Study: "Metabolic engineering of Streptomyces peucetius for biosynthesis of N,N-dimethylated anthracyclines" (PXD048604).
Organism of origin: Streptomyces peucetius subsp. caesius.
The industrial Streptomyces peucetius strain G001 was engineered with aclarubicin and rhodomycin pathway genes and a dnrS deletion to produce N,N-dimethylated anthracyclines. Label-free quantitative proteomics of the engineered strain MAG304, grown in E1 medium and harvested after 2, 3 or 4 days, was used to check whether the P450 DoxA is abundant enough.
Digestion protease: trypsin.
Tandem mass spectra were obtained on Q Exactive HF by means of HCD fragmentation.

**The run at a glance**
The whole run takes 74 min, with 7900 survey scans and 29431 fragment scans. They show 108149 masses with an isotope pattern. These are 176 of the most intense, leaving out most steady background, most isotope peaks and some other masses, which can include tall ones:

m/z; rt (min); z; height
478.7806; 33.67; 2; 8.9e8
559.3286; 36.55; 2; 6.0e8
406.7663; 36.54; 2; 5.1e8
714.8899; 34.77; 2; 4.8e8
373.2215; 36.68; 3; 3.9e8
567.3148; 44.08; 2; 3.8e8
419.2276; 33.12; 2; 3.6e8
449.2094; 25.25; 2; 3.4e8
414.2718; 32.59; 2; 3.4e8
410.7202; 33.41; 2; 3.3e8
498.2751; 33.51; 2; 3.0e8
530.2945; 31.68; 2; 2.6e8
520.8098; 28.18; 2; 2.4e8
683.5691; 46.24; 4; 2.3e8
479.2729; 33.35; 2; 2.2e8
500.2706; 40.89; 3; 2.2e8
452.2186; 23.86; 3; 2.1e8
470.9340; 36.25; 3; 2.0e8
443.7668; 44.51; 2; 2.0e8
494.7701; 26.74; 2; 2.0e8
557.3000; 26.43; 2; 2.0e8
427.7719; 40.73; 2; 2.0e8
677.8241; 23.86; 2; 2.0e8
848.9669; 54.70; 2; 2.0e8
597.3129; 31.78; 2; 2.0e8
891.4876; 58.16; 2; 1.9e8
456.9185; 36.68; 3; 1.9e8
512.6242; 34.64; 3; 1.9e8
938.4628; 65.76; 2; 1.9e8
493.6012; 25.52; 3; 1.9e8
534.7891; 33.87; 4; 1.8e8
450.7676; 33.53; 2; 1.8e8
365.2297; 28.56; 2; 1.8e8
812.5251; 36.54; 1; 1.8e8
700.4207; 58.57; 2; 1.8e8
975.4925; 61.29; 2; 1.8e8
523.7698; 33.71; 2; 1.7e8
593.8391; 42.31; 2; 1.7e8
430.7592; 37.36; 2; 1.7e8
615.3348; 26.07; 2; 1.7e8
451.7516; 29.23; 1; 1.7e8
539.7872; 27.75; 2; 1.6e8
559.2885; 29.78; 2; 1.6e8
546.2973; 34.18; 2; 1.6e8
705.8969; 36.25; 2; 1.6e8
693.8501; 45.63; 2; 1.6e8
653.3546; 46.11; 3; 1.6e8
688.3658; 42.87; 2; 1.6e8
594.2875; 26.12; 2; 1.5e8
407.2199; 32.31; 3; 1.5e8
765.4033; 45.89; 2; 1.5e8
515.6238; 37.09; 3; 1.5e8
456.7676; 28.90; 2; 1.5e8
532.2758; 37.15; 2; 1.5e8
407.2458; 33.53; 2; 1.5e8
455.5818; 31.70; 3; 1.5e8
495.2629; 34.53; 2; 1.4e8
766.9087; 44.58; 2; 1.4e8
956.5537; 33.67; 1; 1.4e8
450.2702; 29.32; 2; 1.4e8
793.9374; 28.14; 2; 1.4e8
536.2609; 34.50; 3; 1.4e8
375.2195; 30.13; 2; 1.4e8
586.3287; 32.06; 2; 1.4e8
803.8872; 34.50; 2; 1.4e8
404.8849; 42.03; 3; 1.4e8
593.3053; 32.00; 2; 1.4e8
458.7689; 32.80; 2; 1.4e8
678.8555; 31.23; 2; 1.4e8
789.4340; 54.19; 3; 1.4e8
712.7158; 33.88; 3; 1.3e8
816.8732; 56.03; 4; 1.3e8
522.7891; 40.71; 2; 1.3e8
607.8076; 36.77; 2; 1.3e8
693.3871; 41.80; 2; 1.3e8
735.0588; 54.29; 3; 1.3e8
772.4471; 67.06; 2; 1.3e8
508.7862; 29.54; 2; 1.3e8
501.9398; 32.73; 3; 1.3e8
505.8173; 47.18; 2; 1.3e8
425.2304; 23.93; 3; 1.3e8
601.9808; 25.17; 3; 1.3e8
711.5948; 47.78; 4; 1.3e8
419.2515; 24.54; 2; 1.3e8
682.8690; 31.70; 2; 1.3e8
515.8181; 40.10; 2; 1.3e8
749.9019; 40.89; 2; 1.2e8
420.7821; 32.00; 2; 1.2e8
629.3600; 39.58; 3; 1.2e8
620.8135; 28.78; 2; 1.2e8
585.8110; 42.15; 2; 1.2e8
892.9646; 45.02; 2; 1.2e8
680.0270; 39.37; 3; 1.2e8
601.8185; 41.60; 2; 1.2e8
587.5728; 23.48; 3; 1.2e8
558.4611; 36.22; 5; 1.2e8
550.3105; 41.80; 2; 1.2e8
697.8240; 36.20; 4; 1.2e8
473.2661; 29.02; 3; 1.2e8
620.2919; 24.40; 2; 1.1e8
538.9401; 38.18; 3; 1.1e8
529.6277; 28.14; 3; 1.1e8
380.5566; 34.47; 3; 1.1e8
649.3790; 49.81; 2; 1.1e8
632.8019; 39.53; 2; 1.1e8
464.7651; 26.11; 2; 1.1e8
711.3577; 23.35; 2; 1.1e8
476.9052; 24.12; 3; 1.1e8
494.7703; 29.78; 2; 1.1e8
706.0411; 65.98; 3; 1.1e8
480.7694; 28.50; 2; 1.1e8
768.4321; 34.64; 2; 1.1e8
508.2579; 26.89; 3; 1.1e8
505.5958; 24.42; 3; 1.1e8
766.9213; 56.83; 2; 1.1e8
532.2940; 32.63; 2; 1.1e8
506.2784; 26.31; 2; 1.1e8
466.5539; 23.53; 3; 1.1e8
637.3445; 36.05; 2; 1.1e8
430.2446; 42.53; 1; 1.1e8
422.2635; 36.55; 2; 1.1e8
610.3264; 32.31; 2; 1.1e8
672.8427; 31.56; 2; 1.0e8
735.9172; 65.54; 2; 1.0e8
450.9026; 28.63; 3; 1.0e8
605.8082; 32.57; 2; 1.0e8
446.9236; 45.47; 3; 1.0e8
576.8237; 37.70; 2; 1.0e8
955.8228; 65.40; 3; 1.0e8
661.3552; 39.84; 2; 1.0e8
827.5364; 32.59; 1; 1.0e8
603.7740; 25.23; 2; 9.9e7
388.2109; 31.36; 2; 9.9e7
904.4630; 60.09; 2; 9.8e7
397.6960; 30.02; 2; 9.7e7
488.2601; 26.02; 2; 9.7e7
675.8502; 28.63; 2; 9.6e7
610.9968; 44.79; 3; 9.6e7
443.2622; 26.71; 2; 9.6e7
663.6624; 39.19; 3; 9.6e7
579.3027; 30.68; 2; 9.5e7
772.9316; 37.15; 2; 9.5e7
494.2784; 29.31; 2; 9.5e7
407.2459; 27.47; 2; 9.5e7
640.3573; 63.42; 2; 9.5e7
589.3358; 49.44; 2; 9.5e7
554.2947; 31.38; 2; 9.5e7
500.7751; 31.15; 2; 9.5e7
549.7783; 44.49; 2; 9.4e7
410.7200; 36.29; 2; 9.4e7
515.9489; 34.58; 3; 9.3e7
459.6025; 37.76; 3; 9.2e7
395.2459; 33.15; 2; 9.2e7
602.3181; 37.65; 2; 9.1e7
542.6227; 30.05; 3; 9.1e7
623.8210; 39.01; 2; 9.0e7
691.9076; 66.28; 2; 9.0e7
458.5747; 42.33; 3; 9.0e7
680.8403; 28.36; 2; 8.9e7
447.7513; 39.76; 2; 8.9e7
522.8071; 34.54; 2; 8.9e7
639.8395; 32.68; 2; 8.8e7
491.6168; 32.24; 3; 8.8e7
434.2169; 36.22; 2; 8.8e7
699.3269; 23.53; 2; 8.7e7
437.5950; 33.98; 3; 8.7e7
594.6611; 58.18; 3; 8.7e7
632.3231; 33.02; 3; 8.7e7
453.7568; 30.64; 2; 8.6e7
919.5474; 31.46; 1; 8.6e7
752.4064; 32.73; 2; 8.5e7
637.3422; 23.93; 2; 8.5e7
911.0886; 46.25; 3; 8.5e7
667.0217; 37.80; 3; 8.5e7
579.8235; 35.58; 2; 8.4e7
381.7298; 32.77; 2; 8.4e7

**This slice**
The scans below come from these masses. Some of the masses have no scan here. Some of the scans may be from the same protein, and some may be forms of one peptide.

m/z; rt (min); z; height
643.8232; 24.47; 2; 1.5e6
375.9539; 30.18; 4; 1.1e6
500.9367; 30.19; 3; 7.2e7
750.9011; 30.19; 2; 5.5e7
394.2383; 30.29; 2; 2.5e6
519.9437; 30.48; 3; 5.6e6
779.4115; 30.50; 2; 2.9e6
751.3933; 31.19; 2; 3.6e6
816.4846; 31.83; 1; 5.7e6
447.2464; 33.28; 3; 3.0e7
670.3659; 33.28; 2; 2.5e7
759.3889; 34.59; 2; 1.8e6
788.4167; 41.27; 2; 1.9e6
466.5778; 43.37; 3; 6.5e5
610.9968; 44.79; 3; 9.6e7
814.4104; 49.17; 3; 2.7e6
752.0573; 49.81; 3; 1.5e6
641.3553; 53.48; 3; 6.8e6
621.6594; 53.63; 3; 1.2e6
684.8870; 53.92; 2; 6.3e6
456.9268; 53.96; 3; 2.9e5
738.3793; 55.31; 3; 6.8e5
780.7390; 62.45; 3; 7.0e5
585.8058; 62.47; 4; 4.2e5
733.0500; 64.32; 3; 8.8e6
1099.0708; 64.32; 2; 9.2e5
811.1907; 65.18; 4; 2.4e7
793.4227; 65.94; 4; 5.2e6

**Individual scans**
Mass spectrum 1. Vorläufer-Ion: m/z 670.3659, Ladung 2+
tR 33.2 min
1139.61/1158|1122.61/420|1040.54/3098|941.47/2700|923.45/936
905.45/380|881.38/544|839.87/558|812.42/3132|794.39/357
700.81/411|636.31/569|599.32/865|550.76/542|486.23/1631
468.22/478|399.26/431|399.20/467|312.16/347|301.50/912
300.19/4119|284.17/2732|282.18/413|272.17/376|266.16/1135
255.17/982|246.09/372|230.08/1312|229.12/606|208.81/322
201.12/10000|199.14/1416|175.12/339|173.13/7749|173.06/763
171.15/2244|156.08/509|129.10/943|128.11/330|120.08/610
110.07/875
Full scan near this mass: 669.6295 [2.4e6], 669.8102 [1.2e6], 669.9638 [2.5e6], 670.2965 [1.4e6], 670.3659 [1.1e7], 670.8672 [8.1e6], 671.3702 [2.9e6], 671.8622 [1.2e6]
Assigned peaks:
- 284.17: y2+
- 399.20: y3+
- 486.23: y4+
- 599.32: y5+
- 812.42: y8+
- 941.47: y9+
- 1040.54: y10+
- 1139.61: y11+
- 201.12: b2+
- 300.19: b3+
- 399.26: b4+
- 129.10: y1-H2O+
- 266.16: y2-H2O+
- 468.22: y4-H2O+
- 923.45: y9-H2O+
- 282.18: b3-H2O+
- 173.13: a2+
- 171.15: int(VV-CO)
- 199.14: int(VV)
- 229.12: int(VE)
- 110.07: imm(H)
Rank 1: SIVVEGGVISDHK
Assignment confidence: 99%

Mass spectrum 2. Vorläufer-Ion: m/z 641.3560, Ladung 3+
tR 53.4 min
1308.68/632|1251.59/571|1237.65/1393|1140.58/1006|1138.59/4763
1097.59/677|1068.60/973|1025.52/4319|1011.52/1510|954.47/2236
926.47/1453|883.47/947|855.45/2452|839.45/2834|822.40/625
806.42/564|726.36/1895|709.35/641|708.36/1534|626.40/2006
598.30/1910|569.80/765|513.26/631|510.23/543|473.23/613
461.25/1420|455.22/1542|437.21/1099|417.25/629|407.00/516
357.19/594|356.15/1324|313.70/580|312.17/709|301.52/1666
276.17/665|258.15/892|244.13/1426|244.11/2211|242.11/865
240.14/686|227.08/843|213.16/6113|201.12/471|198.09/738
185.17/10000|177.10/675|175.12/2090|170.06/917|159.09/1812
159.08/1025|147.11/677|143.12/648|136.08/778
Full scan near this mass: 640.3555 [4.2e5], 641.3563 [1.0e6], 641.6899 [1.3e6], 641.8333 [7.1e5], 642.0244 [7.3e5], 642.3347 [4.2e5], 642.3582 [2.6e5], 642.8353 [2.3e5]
Assigned peaks:
- 175.12: y1+
- 461.25: y4+
- 598.30: y5+
- 726.36: y6+
- 839.45: y7+
- 954.47: y8+
- 1025.52: y9+
- 513.26: y9++
- 1138.59: y10+
- 569.80: y10++
- 1237.65: y11+
- 1308.68: y12+
- 855.45: y17++
- 213.16: b2+
- 185.17: a2+
- 159.08: int(GT)
Rank 1: VLVGGTSAVLADIQHATNR
Assignment confidence: 99%

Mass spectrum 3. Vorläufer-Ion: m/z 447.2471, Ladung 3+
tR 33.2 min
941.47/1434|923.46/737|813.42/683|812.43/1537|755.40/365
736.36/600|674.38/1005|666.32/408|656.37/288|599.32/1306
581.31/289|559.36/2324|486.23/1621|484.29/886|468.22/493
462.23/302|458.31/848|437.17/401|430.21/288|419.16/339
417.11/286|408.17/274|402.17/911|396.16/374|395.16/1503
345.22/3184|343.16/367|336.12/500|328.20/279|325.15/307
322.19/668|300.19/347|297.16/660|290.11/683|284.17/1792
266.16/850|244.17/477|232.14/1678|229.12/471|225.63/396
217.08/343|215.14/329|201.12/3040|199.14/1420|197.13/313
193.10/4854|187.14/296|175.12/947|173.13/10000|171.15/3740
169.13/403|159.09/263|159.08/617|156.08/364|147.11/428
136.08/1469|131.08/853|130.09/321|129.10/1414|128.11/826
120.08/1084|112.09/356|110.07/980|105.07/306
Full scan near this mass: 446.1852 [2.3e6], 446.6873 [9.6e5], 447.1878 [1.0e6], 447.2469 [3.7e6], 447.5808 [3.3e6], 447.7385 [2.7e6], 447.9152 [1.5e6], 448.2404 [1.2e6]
The same neutral mass as scan 1, at another charge and at about the same time. The peaks in common include scan 1's b2+, b3+, y2+, y4+, y5+, y8+ and y9+.
Assigned peaks:
- 147.11: y1+
- 284.17: y2+
- 486.23: y4+
- 599.32: y5+
- 755.40: y7+
- 812.43: y8+
- 941.47: y9+
- 201.12: b2+
- 300.19: b3+
- 129.10: y1-H2O+
- 130.09: y1-NH3+
- 266.16: y2-H2O+
- 468.22: y4-H2O+
- 581.31: y5-H2O+
- 923.46: y9-H2O+
- 462.23: y9-H2O++
- 173.13: a2+
- 343.16: int(VEGG)
- 110.07: imm(H)
Rank 1: SIVVEGGVISDHK
Assignment confidence: 99%

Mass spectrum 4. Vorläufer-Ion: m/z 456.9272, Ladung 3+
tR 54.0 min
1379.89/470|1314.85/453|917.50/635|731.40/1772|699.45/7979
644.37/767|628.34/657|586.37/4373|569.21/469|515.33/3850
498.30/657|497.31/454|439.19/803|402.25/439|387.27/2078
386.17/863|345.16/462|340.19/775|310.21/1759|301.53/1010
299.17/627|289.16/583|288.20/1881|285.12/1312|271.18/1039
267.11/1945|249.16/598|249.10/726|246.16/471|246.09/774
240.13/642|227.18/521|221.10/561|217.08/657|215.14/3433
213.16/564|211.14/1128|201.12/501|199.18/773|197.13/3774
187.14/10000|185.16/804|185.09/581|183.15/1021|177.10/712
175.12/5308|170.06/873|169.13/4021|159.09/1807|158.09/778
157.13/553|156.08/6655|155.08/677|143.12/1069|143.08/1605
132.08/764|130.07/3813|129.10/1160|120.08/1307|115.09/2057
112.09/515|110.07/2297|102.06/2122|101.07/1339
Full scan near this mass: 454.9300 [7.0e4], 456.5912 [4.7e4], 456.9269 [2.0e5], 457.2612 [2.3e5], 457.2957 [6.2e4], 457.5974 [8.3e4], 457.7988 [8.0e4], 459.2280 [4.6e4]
Assigned peaks:
- 175.12: y1+
- 288.20: y2+
- 387.27: y3+
- 515.33: y4+
- 644.37: y5+
- 731.40: y6+
- 143.08: b2+
- 240.13: b3+
- 158.09: y1-NH3+
- 271.18: y2-NH3+
- 498.30: y4-NH3+
- 115.09: a2+
- 310.21: int(PVL)
- 101.07: imm(Q)
- 102.06: imm(E)
- 112.09: imm(R-NH3)
- 159.09: imm(W)
Rank 1: AAPVLWSEQVLR
Assignment confidence: 99%

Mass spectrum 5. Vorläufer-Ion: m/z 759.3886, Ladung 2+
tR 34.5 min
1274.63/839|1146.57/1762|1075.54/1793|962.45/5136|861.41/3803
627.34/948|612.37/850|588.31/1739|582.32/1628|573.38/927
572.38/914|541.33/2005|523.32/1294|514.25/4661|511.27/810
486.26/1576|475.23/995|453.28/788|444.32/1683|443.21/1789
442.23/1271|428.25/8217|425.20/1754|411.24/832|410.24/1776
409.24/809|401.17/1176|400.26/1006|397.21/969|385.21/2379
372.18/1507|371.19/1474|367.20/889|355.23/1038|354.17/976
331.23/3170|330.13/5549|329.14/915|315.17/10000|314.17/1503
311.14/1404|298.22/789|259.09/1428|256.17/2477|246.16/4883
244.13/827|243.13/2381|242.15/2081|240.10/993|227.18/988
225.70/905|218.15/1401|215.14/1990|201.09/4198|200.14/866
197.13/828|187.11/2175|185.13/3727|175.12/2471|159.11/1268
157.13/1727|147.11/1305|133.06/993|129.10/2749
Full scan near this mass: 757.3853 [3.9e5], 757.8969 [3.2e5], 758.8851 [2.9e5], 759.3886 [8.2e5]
Assigned peaks:
- 175.12: y1+
- 246.16: y2+
- 475.23: y5+
- 588.31: y6+
- 861.41: y9+
- 962.45: y10+
- 1075.54: y11+
- 1146.57: y12+
- 1274.63: y13+
- 243.13: b2+
- 371.19: b3+
- 442.23: b4+
- 354.17: b3-NH3+
- 425.20: b4-NH3+
- 215.14: a2+
- 311.14: int(EQA-H2O)
- 329.14: int(EQA)
Rank 1: IEQALTGTDLGGDAR isolated at M+1
Assignment confidence: 99%

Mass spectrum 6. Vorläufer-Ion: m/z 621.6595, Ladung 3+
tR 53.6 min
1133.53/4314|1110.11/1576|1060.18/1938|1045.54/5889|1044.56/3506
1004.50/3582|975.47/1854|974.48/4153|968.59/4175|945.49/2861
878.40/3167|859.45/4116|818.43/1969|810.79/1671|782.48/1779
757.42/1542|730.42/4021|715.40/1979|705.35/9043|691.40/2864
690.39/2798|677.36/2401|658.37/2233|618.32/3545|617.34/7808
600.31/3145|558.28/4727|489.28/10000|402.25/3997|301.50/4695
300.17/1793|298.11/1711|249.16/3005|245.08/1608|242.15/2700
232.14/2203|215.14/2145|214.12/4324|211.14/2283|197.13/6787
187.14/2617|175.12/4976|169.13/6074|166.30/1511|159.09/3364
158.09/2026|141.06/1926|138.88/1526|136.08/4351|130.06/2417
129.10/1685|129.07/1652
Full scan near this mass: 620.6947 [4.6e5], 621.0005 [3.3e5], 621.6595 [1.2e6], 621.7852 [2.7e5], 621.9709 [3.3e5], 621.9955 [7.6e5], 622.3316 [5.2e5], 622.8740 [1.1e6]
Assigned peaks:
- 175.12: y1+
- 232.14: y2+
- 402.25: y4+
- 489.28: y5+
- 617.34: y6+
- 730.42: y7+
- 859.45: y8+
- 974.48: y9+
- 1045.54: y10+
- 558.28: b5+
- 705.35: b6+
- 818.43: b7+
- 1004.50: b9+
- 1133.53: b10+
- 158.09: y1-NH3+
- 600.31: y6-NH3+
- 300.17: y6-H2O++
- 677.36: a6+
- 129.07: int(AG)
- 242.15: int(IQ)
- 245.08: int(DE)
Rank 1: RAGC[Carbamidomethyl]LFIADEIQSGLGR
Assignment confidence: 99%

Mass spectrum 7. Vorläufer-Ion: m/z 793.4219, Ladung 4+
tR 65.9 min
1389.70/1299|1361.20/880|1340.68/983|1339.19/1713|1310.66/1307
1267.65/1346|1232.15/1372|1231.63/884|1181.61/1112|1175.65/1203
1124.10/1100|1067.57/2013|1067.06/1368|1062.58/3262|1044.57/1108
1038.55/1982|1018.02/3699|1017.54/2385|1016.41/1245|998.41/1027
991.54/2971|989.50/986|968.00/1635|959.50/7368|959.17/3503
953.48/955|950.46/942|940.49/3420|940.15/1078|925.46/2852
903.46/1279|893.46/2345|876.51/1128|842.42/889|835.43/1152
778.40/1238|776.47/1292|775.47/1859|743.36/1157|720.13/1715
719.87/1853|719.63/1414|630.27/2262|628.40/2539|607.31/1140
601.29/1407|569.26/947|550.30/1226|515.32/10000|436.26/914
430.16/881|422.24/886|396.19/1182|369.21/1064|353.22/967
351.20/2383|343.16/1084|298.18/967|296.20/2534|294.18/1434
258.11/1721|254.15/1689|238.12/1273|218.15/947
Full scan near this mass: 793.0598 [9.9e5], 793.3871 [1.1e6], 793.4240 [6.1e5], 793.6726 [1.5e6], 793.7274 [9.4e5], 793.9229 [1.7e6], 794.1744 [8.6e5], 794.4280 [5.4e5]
Assigned peaks:
- 294.18: y2+
- 436.26: y4+
- 550.30: y5+
- 835.43: y7+
- 950.46: y8+
- 903.46: y15++
- 968.00: y16++
- 1017.54: y17++
- 1067.06: y18++
- 1231.63: y21++
- 1310.66: y23++
- 1339.19: y24++
- 1389.70: y25++
- 959.17: y26+++
- 296.20: b3+
- 925.46: b10+
- 1038.55: b11+
- 959.50: y16-NH3++
- 298.18: int(VPT)
- 343.16: int(PTGS)
- 1067.57: y18++ M+1
Rank 1: VPVPTGSATDLVVELEREVTKDE[Carbamidomethyl]VNAAFK
Assignment confidence: 40%
Other possibilities: VPVPTGSATDLVVELEREVTKD[Carbamidomethyl]EVNAAFK, 20%

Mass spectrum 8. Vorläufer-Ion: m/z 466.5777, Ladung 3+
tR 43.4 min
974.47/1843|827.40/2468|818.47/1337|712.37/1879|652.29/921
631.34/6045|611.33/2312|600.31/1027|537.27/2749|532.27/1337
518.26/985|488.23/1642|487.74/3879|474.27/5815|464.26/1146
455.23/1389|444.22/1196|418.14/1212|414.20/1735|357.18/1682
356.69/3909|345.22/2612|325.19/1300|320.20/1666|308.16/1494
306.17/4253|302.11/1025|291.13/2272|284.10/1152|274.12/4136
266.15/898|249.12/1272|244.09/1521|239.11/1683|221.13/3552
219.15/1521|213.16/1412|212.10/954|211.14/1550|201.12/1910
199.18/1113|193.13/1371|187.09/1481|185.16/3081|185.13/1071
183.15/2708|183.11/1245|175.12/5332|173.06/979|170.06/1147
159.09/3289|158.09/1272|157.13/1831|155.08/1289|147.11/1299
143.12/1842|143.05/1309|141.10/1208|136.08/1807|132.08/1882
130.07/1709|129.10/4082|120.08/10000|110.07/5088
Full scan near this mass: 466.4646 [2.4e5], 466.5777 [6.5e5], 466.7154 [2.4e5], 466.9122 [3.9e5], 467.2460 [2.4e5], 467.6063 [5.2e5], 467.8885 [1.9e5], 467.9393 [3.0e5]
Assigned peaks:
- 175.12: y1+
- 345.22: y3+
- 474.27: y4+
- 611.33: y5+
- 306.17: y5++
- 712.37: y6+
- 356.69: y6++
- 827.40: y7+
- 414.20: y7++
- 974.47: y8+
- 487.74: y8++
- 537.27: y9++
- 212.10: b2+
- 325.19: b3+
- 158.09: y1-NH3+
- 308.16: b3-NH3+
- 183.15: int(PL-CO)
- 185.16: int(LV-CO)
- 211.14: int(PL)
- 213.16: int(LV)
- 239.11: int(TH)
- 110.07: imm(H)
- 120.08: imm(F)
Rank 1: NPLVFDTHELGR
Assignment confidence: 99%

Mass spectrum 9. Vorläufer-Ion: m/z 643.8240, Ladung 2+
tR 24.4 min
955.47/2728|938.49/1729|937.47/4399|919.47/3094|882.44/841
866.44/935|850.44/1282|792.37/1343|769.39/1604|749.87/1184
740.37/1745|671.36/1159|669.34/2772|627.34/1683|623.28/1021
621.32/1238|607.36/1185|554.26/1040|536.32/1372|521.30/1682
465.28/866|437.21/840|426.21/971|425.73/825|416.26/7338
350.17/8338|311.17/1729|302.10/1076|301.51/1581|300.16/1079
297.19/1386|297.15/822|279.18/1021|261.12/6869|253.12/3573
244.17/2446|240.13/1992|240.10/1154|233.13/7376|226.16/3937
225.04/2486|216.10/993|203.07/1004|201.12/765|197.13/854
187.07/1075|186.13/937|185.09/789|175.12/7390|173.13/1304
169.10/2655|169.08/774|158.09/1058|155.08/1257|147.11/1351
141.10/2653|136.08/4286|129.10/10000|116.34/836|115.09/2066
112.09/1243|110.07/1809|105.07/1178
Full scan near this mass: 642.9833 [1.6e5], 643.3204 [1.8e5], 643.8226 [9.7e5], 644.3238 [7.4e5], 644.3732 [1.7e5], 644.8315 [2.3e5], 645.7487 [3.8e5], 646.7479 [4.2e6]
Assigned peaks:
- 253.12: y2+
- 350.17: y3+
- 437.21: y4+
- 169.10: b2+
- 297.19: b3+
- 465.28: b5+
- 536.32: b6+
- 607.36: b7+
- 850.44: b10+
- 937.47: b11+
- 279.18: b3-H2O+
- 919.47: b11-H2O+
- 141.10: a2+
- 240.13: int(PAA)
- 311.17: int(PAAA)
- 136.08: imm(Y)
Rank 1: APKPAAAGADSPYA
Assignment confidence: 99%

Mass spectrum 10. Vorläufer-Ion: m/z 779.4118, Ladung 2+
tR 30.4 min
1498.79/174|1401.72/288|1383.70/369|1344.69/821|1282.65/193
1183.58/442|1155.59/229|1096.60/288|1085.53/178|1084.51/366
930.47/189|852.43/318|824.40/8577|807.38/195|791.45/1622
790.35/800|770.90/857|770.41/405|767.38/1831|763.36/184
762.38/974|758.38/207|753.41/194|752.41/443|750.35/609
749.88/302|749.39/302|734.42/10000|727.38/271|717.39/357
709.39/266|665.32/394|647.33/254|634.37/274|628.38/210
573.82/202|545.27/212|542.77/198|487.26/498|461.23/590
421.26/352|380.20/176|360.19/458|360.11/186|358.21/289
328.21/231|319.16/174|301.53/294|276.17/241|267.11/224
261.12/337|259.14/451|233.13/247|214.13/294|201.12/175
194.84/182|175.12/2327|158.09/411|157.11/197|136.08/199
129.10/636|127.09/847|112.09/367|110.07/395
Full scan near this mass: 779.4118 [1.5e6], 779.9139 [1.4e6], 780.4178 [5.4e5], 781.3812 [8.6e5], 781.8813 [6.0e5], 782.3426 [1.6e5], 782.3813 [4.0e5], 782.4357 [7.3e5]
Assigned peaks:
- 175.12: y1+
- 276.17: y2+
- 734.42: y6+
- 1344.69: y12+
- 214.13: b1+
- 824.40: b7+
- 461.23: b8++
- 1084.51: b9+
- 1183.58: b10+
- 1282.65: b11+
- 1383.70: b12+
- 157.11: y1-H2O+
- 158.09: y1-NH3+
- 259.14: y2-NH3+
- 358.21: y3-NH3+
- 717.39: y6-NH3+
- 807.38: b7-NH3+
- 1155.59: a10+
- 770.41: p-H2O++
- 770.90: p-NH3++
- 201.12: int(VT)
- 233.13: int(PY-CO)
- 261.12: int(PY)
- 360.19: int(PYV)
- 112.09: imm(R-NH3)
- 136.08: imm(Y)
Rank 1: [Carbamidomethyl]-RPNANVDPYVVTR
Assignment confidence: 80%

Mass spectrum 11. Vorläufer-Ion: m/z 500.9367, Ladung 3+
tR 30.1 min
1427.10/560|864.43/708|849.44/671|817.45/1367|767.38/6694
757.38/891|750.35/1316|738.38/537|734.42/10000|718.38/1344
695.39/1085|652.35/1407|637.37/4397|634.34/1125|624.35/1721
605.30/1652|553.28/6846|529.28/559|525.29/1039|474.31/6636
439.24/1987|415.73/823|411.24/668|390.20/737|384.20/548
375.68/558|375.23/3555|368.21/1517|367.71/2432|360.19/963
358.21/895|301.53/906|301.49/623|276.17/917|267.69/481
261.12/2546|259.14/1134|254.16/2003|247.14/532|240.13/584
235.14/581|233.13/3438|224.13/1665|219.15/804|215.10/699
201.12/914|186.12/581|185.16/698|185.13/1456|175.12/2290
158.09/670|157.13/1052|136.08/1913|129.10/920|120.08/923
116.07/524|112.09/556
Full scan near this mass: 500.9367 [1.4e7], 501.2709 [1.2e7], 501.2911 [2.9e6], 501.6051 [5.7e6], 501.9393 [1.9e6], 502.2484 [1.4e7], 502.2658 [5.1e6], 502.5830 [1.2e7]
Assigned peaks:
- 175.12: y1+
- 276.17: y2+
- 375.23: y3+
- 474.31: y4+
- 637.37: y5+
- 734.42: y6+
- 367.71: y6++
- 849.44: y7+
- 254.16: b2+
- 368.21: b3+
- 439.24: b4+
- 553.28: b5+
- 652.35: b6+
- 767.38: b7+
- 384.20: b7++
- 864.43: b8+
- 158.09: y1-NH3+
- 259.14: y2-NH3+
- 358.21: y3-NH3+
- 634.34: b6-H2O+
- 750.35: b7-NH3+
- 375.68: b7-NH3++
- 411.24: a4+
- 525.29: a5+
- 624.35: a6+
- 201.12: int(VT)
- 215.10: int(VD)
- 233.13: int(PY-CO)
- 261.12: int(PY)
- 360.19: int(PYV)
- 112.09: imm(R-NH3)
- 136.08: imm(Y)
Rank 1: RPNANVDPYVVTR
Assignment confidence: 99%

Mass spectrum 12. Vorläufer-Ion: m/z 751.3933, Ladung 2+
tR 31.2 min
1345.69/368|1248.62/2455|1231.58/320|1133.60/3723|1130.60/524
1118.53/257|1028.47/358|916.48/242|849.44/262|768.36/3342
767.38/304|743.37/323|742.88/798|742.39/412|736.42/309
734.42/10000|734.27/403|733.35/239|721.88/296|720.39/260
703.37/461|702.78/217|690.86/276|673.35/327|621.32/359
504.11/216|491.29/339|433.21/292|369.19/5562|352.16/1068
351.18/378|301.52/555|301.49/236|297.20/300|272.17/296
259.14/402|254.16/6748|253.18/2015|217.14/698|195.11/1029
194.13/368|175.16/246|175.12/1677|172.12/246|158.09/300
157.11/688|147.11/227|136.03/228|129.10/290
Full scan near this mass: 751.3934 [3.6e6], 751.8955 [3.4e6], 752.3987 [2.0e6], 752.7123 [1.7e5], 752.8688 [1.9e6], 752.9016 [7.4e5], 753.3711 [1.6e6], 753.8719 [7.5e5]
Relative to scan 11, the neutral mass is about 0.98 Da heavier. Recurring here: that scan's b2+, y1+, y6+ and y7+. Shifted by that mass: that scan's b3+ to 369.19, b7+ to 768.36.
Assigned peaks:
- 175.12: y1+
- 734.42: y6+
- 849.44: y7+
- 1133.60: y10+
- 1248.62: y11+
- 254.16: b2+
- 369.19: b3+
- 768.36: b7+
- 433.21: b8++
- 157.11: y1-H2O+
- 158.09: y1-NH3+
- 259.14: y2-NH3+
- 351.18: b3-H2O+
- 352.16: b3-NH3+
- 742.39: p-H2O++
- 742.88: p-NH3++
Rank 1: RPN[Deamidated]ANVDPYVVTR
Assignment confidence: 99%

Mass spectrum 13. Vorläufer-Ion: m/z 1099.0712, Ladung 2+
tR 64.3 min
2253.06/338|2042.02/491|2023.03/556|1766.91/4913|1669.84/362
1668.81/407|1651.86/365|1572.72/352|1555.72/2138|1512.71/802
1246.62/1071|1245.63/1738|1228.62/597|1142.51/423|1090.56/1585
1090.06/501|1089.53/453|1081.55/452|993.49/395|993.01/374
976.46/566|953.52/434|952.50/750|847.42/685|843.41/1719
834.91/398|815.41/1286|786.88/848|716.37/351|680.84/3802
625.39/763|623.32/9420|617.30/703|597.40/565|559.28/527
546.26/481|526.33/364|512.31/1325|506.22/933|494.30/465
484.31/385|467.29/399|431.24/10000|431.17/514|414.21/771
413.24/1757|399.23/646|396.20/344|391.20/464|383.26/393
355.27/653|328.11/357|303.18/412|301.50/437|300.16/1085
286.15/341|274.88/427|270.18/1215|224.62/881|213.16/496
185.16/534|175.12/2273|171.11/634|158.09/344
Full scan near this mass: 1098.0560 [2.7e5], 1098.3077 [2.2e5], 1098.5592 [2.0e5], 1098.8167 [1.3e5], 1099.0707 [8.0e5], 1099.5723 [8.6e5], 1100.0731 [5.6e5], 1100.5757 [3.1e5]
Assigned peaks:
- 175.12: y1+
- 303.18: y2+
- 431.24: y3+
- 546.26: y4+
- 617.30: y5+
- 716.37: y6+
- 847.42: y7+
- 976.46: y8+
- 1245.63: y10+
- 623.32: y10++
- 680.84: y11++
- 1572.72: y13+
- 786.88: y13++
- 843.41: y14++
- 993.01: y17++
- 213.16: b2+
- 270.18: b3+
- 383.26: b4+
- 512.31: b5+
- 625.39: b6+
- 952.50: b9+
- 1651.86: b15+
- 1766.91: b16+
- 2023.03: b18+
- 158.09: y1-NH3+
- 286.15: y2-NH3+
- 414.21: y3-NH3+
- 1228.62: y10-NH3+
- 1555.72: y13-NH3+
- 1668.81: y14-NH3+
- 834.91: y14-NH3++
- 494.30: b5-H2O+
- 185.16: a2+
- 355.27: a4+
- 484.31: a5+
- 597.40: a6+
- 1090.06: p-H2O++
- 1090.56: p-NH3++
- 171.11: int(LG)
- 300.16: int(GLE)
- 328.11: int(PDD)
Rank 1: VLGLELPDDIREMVADQQR
Assignment confidence: 99%

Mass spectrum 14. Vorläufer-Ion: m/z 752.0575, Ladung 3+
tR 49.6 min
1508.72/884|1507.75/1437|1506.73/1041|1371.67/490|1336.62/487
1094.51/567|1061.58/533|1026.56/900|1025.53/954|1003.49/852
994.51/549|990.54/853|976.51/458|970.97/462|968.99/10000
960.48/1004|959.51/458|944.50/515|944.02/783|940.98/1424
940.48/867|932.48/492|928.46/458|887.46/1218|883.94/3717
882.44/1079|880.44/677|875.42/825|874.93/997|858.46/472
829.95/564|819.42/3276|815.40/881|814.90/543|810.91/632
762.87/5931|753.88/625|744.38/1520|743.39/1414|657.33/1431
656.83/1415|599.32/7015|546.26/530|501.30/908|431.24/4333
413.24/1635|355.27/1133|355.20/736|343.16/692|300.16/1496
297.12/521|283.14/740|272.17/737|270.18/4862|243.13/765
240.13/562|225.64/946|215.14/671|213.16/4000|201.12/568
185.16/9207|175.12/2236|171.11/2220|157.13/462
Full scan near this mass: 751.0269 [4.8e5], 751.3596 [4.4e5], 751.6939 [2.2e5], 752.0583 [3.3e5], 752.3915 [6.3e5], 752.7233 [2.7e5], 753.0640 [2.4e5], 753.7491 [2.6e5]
Assigned peaks:
- 175.12: y1+
- 431.24: y3+
- 546.26: y4+
- 815.40: y13++
- 213.16: b2+
- 270.18: b3+
- 819.42: b14++
- 976.51: b17++
- 810.91: b14-NH3++
- 185.16: a2+
- 300.16: int(GLE)
- 413.24: int(LGLE)
Rank 1: VLGLELPDDIREM[Carbamidomethyl]VADQQR
Assignment confidence: 20%
Other possibilities: VLGLELPDDIRE[Carbamidomethyl]MVADQQR, 5%; VLGLELPD[Carbamidomethyl]DIREMVADQQR, 5%; VLGLELPDD[Carbamidomethyl]IREMVADQQR, 5%

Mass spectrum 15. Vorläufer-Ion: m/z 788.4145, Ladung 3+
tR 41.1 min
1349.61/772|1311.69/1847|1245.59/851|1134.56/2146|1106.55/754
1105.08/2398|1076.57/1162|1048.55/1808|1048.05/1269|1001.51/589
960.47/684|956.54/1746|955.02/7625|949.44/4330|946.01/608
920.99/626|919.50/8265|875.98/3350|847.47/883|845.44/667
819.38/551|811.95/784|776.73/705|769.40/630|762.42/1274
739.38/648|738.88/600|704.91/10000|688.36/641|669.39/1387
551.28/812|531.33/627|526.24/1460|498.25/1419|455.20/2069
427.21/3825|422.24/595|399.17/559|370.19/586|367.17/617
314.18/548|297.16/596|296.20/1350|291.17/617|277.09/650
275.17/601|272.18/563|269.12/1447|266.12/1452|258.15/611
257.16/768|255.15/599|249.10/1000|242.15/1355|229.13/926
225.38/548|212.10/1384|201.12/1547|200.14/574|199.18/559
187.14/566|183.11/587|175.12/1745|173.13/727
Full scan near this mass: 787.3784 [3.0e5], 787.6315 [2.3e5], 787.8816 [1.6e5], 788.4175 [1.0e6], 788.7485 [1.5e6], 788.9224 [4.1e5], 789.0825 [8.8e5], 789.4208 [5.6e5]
Assigned peaks:
- 175.12: y1+
- 956.54: y10+
- 669.39: y13++
- 704.91: y14++
- 762.42: y15++
- 811.95: y16++
- 847.47: y17++
- 875.98: y18++
- 919.50: y19++
- 955.02: y20++
- 1048.05: y21++
- 1076.57: y22++
- 1105.08: y23++
- 212.10: b3+
- 269.12: b4+
- 455.20: b5+
- 526.24: b6+
- 946.01: y20-H2O++
- 427.21: a5+
- 498.25: a6+
- 258.15: int(VAS)
- 297.16: int(APQ)
- 1048.55: y21++ M+1
Rank 1: GPGGWASGAVDAPQRPAGVVTVASR
Assignment confidence: 98%
Probable co-eluting peptide: VTIQGKPWDEFQK (2+, m/z 788.41): b2+ 201.12, y2+ 275.17, y3+ 422.24, y4+ 551.28, y7+ 949.44, y9+ 1134.56

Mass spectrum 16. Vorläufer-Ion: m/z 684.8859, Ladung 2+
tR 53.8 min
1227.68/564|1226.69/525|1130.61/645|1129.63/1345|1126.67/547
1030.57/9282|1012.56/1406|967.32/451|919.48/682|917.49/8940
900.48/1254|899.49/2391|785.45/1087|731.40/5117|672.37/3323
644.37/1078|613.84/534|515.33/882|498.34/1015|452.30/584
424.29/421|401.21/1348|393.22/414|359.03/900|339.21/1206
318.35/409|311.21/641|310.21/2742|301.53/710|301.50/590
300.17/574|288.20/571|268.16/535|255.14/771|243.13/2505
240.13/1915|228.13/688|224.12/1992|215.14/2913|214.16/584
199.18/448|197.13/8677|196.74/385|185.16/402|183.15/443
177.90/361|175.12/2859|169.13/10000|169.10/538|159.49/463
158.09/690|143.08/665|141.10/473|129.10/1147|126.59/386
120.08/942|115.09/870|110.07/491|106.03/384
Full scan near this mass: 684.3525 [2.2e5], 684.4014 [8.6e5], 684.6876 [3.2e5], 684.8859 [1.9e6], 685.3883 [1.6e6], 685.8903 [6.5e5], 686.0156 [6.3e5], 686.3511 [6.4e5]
The same neutral mass as scan 4, at another charge and at about the same time. Recurring here: that scan's b2+, b3+, y1+, y2+, y4+, y5+ and y6+.
Assigned peaks:
- 175.12: y1+
- 288.20: y2+
- 515.33: y4+
- 644.37: y5+
- 731.40: y6+
- 917.49: y7+
- 1030.57: y8+
- 1129.63: y9+
- 1226.69: y10+
- 613.84: y10++
- 143.08: b2+
- 240.13: b3+
- 339.21: b4+
- 158.09: y1-NH3+
- 1012.56: y8-H2O+
- 115.09: a2+
- 311.21: a4+
- 141.10: int(AP-CO)
- 169.10: int(AP)
- 169.13: int(PV-CO)
- 197.13: int(PV)
- 228.13: int(QV)
- 268.16: int(APV)
- 300.17: int(LW)
- 310.21: int(PVL)
Rank 1: AAPVLWSEQVLR
Assignment confidence: 99%

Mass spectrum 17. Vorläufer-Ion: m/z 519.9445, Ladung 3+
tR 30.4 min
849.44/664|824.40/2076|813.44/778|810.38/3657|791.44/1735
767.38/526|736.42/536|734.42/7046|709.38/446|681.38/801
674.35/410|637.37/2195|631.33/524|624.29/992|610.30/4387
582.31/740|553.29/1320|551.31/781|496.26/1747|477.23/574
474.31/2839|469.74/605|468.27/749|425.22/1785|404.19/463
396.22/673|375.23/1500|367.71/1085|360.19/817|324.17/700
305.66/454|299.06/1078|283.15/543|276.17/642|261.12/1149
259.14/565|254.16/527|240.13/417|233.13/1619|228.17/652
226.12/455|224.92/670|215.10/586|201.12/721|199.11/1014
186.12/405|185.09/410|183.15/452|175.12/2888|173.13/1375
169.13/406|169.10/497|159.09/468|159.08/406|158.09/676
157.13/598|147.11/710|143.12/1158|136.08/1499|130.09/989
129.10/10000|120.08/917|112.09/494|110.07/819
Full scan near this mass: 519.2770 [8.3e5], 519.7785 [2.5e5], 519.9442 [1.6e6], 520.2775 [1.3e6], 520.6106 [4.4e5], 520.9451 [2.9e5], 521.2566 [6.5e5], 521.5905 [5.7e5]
Compared with scan 11, the neutral mass is about 57.02 Da heavier. The peaks in common include that scan's y1+, y2+, y3+, y4+, y5+, y6+, y6++ and y7+. Moved by the same mass: scan 11's b3+ to 425.22, b4+ to 496.26, b5+ to 610.30, b6+ to 709.38, b7+ to 824.40.
Assigned peaks:
- 175.12: y1+
- 276.17: y2+
- 375.23: y3+
- 474.31: y4+
- 637.37: y5+
- 734.42: y6+
- 367.71: y6++
- 849.44: y7+
- 425.22: b3+
- 496.26: b4+
- 610.30: b5+
- 305.66: b5++
- 709.38: b6+
- 824.40: b7+
- 158.09: y1-NH3+
- 259.14: y2-NH3+
- 404.19: b7-NH3++
- 468.27: a4+
- 582.31: a5+
- 681.38: a6+
- 173.13: int(VT-CO)
- 201.12: int(VT)
- 215.10: int(VD)
- 233.13: int(PY-CO)
- 261.12: int(PY)
- 112.09: imm(R-NH3)
- 136.08: imm(Y)
Rank 1: [Carbamidomethyl]-RPNANVDPYVVTR
Assignment confidence: 65%

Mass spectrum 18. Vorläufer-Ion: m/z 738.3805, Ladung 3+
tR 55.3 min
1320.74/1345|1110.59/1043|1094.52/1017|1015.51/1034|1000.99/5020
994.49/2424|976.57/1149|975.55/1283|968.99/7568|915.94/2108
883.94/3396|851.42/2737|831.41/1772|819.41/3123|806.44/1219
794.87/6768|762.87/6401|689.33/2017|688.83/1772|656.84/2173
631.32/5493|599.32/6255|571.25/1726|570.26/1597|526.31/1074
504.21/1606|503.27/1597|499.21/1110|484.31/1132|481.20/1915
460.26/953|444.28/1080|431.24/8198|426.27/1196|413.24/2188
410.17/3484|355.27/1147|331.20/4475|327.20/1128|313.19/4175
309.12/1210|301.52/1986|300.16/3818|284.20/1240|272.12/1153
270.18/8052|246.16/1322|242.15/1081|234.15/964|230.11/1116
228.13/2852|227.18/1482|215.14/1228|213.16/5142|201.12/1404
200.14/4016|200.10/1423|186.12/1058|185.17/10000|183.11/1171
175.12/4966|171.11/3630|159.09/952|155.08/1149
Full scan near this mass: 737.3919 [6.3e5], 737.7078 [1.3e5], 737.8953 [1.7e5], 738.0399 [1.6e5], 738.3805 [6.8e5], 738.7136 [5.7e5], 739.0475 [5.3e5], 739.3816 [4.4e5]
Compared with scan 13, this peptide measures about 15.99 Da heavier. The peaks in common include that scan's b2+, b3+, y1+ and y3+. Moved by the same mass, divided by the ion's charge: that scan's y10++ to 631.32, y13++ to 794.87, y14++ to 851.42, y17++ to 1000.99.
Assigned peaks:
- 175.12: y1+
- 431.24: y3+
- 631.32: y10++
- 794.87: y13++
- 851.42: y14++
- 915.94: y15++
- 1000.99: y17++
- 213.16: b2+
- 270.18: b3+
- 599.32: y10-CH4SO++
- 762.87: y13-CH4SO++
- 819.41: y14-CH4SO++
- 968.99: y17-CH4SO++
- 185.17: a2+
- 284.20: int(LGL)
- 300.16: int(GLE)
- 413.24: int(LGLE)
Rank 1: VLGLELPDDIREM[Oxidation]VADQQR
Assignment confidence: 99%

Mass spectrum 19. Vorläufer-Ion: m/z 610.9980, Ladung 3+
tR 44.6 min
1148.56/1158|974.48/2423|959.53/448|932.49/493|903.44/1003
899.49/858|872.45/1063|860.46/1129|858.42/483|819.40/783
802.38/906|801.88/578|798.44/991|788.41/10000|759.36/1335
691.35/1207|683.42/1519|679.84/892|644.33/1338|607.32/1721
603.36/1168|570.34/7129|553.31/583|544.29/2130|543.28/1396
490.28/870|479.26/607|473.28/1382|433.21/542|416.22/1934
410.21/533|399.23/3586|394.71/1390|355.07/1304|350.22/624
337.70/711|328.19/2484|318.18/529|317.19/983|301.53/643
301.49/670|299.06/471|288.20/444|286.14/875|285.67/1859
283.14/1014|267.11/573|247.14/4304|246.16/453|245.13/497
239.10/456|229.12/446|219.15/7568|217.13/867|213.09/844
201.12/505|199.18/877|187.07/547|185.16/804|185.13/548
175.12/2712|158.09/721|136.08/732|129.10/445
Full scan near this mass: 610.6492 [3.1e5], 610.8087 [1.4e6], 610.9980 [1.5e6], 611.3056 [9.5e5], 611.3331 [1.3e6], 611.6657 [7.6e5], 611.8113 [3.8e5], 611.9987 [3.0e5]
Assigned peaks:
- 175.12: y1+
- 288.20: y2+
- 473.28: y4+
- 570.34: y5+
- 285.67: y5++
- 683.42: y6+
- 798.44: y7+
- 899.49: y8+
- 350.22: b3+
- 479.26: b4+
- 607.32: b5+
- 819.40: b7+
- 410.21: b7++
- 932.49: b8+
- 1148.56: b10+
- 679.84: b12++
- 158.09: y1-NH3+
- 553.31: y5-NH3+
- 802.38: b7-NH3+
- 185.16: a2+
- 283.14: int(PGQ)
Rank 1: IVHEQPDLTDLPGQLR
Assignment confidence: 99%

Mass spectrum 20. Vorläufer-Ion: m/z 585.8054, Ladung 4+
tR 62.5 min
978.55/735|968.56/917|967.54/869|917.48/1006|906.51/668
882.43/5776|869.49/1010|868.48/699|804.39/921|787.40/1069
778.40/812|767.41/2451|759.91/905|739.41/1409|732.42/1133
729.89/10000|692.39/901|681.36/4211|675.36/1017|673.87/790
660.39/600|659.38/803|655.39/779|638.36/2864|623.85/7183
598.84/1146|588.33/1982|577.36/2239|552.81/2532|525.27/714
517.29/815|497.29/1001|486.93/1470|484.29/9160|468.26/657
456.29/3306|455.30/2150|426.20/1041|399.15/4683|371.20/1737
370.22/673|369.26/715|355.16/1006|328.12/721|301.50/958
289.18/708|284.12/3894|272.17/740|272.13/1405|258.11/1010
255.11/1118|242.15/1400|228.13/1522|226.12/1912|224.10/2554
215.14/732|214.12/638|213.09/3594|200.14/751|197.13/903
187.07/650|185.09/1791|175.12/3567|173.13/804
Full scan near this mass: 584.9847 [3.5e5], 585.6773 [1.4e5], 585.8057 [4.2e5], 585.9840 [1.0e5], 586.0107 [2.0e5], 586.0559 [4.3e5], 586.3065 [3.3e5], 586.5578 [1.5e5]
Assigned peaks:
- 175.12: y1+
- 577.36: y4+
- 289.18: y4++
- 692.39: y5+
- 517.29: y8++
- 552.81: y9++
- 588.33: y10++
- 623.85: y11++
- 681.36: y12++
- 729.89: y13++
- 486.93: y13+++
- 787.40: y14++
- 525.27: y14+++
- 272.13: b2+
- 371.20: b3+
- 484.29: b4+
- 638.36: b6+
- 767.41: b7+
- 882.43: b8+
- 675.36: y5-NH3+
- 804.39: y6-NH3+
- 917.48: y7-NH3+
- 778.40: y14-H2O++
- 255.11: b2-NH3+
- 456.29: a4+
- 739.41: a7+
- 185.09: int(DP-CO)
- 187.07: int(GE)
- 213.09: int(DP)
- 214.12: int(AAA)
- 242.15: int(AAV)
- 258.11: int(DAA)
- 284.12: int(PGE)
- 328.12: int(DPD)
- 355.16: int(PDAA)
- 369.26: int(RVL)
- 399.15: int(PGED)
- 426.20: int(PDAAA)
Rank 1: DRVLPGEDPDAAAVLEDVFRR
Assignment confidence: 99%

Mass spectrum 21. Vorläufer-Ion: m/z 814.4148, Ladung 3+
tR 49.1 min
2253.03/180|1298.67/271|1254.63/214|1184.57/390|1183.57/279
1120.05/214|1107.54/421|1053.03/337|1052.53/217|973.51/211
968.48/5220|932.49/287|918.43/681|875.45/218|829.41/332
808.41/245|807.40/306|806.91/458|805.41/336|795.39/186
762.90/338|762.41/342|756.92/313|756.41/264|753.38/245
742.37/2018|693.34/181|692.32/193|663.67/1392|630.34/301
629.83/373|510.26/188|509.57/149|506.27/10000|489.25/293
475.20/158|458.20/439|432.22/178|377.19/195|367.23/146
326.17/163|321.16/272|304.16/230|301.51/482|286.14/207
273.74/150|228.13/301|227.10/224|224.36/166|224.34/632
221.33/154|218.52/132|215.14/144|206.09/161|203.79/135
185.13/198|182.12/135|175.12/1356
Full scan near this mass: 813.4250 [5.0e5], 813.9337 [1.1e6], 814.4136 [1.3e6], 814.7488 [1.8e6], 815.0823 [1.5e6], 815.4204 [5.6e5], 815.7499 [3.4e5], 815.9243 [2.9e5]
Assigned peaks:
- 175.12: y1+
- 506.27: y4+
- 692.32: y6+
- 918.43: y8+
- 629.83: y11++
- 806.91: y15++
- 510.26: b5+
- 829.41: b7+
- 1183.57: b11+
- 1254.63: b12+
- 762.41: b14++
- 875.45: b16++
- 968.48: b18++
- 1052.53: b20++
- 321.16: y2-NH3+
- 489.25: y4-NH3+
- 753.38: b14-H2O++
- 808.41: p-H2O+++
- 185.13: int(AL)
- 227.10: int(PE)
- 286.14: int(LDG)
- 1053.03: b20++ M+1
- 1184.57: b11+ M+1
Rank 1: [Gln->pyro-Glu]-QLLDGYRPGAEALRPEADPAYR
Assignment confidence: 90%

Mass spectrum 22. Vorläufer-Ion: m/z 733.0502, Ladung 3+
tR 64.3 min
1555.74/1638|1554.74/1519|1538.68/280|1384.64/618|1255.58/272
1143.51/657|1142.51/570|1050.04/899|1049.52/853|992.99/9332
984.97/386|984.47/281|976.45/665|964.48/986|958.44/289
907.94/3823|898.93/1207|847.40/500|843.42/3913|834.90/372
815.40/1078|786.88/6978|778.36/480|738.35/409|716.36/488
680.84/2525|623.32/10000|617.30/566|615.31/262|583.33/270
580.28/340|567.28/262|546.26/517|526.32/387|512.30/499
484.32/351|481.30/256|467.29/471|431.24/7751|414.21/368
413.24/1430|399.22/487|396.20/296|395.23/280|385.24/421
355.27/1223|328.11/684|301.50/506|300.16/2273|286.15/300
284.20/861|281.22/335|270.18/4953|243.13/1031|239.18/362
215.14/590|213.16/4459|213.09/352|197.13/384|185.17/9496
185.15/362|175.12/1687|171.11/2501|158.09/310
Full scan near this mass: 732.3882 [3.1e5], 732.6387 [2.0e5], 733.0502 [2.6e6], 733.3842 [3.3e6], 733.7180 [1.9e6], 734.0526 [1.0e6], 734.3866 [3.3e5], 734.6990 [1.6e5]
The same neutral mass as scan 13, at another charge and at about the same time. Shared peaks include scan 13's y6+, y7+, y8+, y10++, y11++, y13++, y14++ and y17++.
Assigned peaks:
- 175.12: y1+
- 431.24: y3+
- 546.26: y4+
- 617.30: y5+
- 716.36: y6+
- 847.40: y7+
- 976.45: y8+
- 623.32: y10++
- 680.84: y11++
- 738.35: y12++
- 786.88: y13++
- 843.42: y14++
- 907.94: y15++
- 964.48: y16++
- 992.99: y17++
- 213.16: b2+
- 270.18: b3+
- 512.30: b5+
- 158.09: y1-NH3+
- 286.15: y2-NH3+
- 414.21: y3-NH3+
- 958.44: y8-H2O+
- 1554.74: y13-H2O+
- 778.36: y13-NH3++
- 834.90: y14-NH3++
- 898.93: y15-H2O++
- 984.47: y17-NH3++
- 185.17: a2+
- 484.32: a5+
- 171.11: int(LG)
- 213.09: int(PD)
- 215.14: int(LE-CO)
- 243.13: int(LE)
- 284.20: int(LGL)
- 300.16: int(GLE)
- 328.11: int(PDD)
- 413.24: int(LGLE)
- 1555.74: y13-H2O+ M+1
Rank 1: VLGLELPDDIREMVADQQR
Assignment confidence: 99%

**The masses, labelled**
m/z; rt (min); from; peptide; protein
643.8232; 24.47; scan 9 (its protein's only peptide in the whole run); APKPAAAGADSPYA; cpfC (rests on one peptide)
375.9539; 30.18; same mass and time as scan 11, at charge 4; RPNANVDPYVVTR; -
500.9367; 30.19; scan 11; RPNANVDPYVVTR; -
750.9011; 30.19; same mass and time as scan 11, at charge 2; RPNANVDPYVVTR; -
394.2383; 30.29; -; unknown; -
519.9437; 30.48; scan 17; [Carbamidomethyl]-RPNANVDPYVVTR (uncertain); -
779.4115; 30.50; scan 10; [Carbamidomethyl]-RPNANVDPYVVTR (uncertain); -
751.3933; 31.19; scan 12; RPN[Deamidated]ANVDPYVVTR; -
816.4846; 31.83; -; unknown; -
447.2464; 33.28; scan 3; SIVVEGGVISDHK; -
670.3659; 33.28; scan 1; SIVVEGGVISDHK; -
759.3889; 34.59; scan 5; IEQALTGTDLGGDAR isolated at M+1; -
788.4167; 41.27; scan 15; GPGGWASGAVDAPQRPAGVVTVASR; -
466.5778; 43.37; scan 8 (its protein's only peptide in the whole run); NPLVFDTHELGR; DUF177 domain-containing protein (A0ABY6IIX8) (rests on one peptide)
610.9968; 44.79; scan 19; IVHEQPDLTDLPGQLR; -
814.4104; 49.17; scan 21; [Gln->pyro-Glu]-QLLDGYRPGAEALRPEADPAYR; -
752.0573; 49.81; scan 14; VLGLELPDDIREM[Carbamidomethyl]VADQQR (only a guess); -
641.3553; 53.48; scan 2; VLVGGTSAVLADIQHATNR; -
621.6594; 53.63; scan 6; RAGC[Carbamidomethyl]LFIADEIQSGLGR; -
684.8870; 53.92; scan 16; AAPVLWSEQVLR; -
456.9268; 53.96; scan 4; AAPVLWSEQVLR; -
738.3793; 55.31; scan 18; VLGLELPDDIREM[Oxidation]VADQQR; -
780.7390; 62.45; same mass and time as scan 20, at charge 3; DRVLPGEDPDAAAVLEDVFRR; -
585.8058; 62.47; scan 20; DRVLPGEDPDAAAVLEDVFRR; -
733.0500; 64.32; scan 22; VLGLELPDDIREMVADQQR; -
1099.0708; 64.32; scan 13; VLGLELPDDIREMVADQQR; -
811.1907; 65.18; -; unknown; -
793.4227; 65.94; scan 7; VPVPTGSATDLVVELEREVTKDE[Carbamidomethyl]VNAAFK (only a guess); -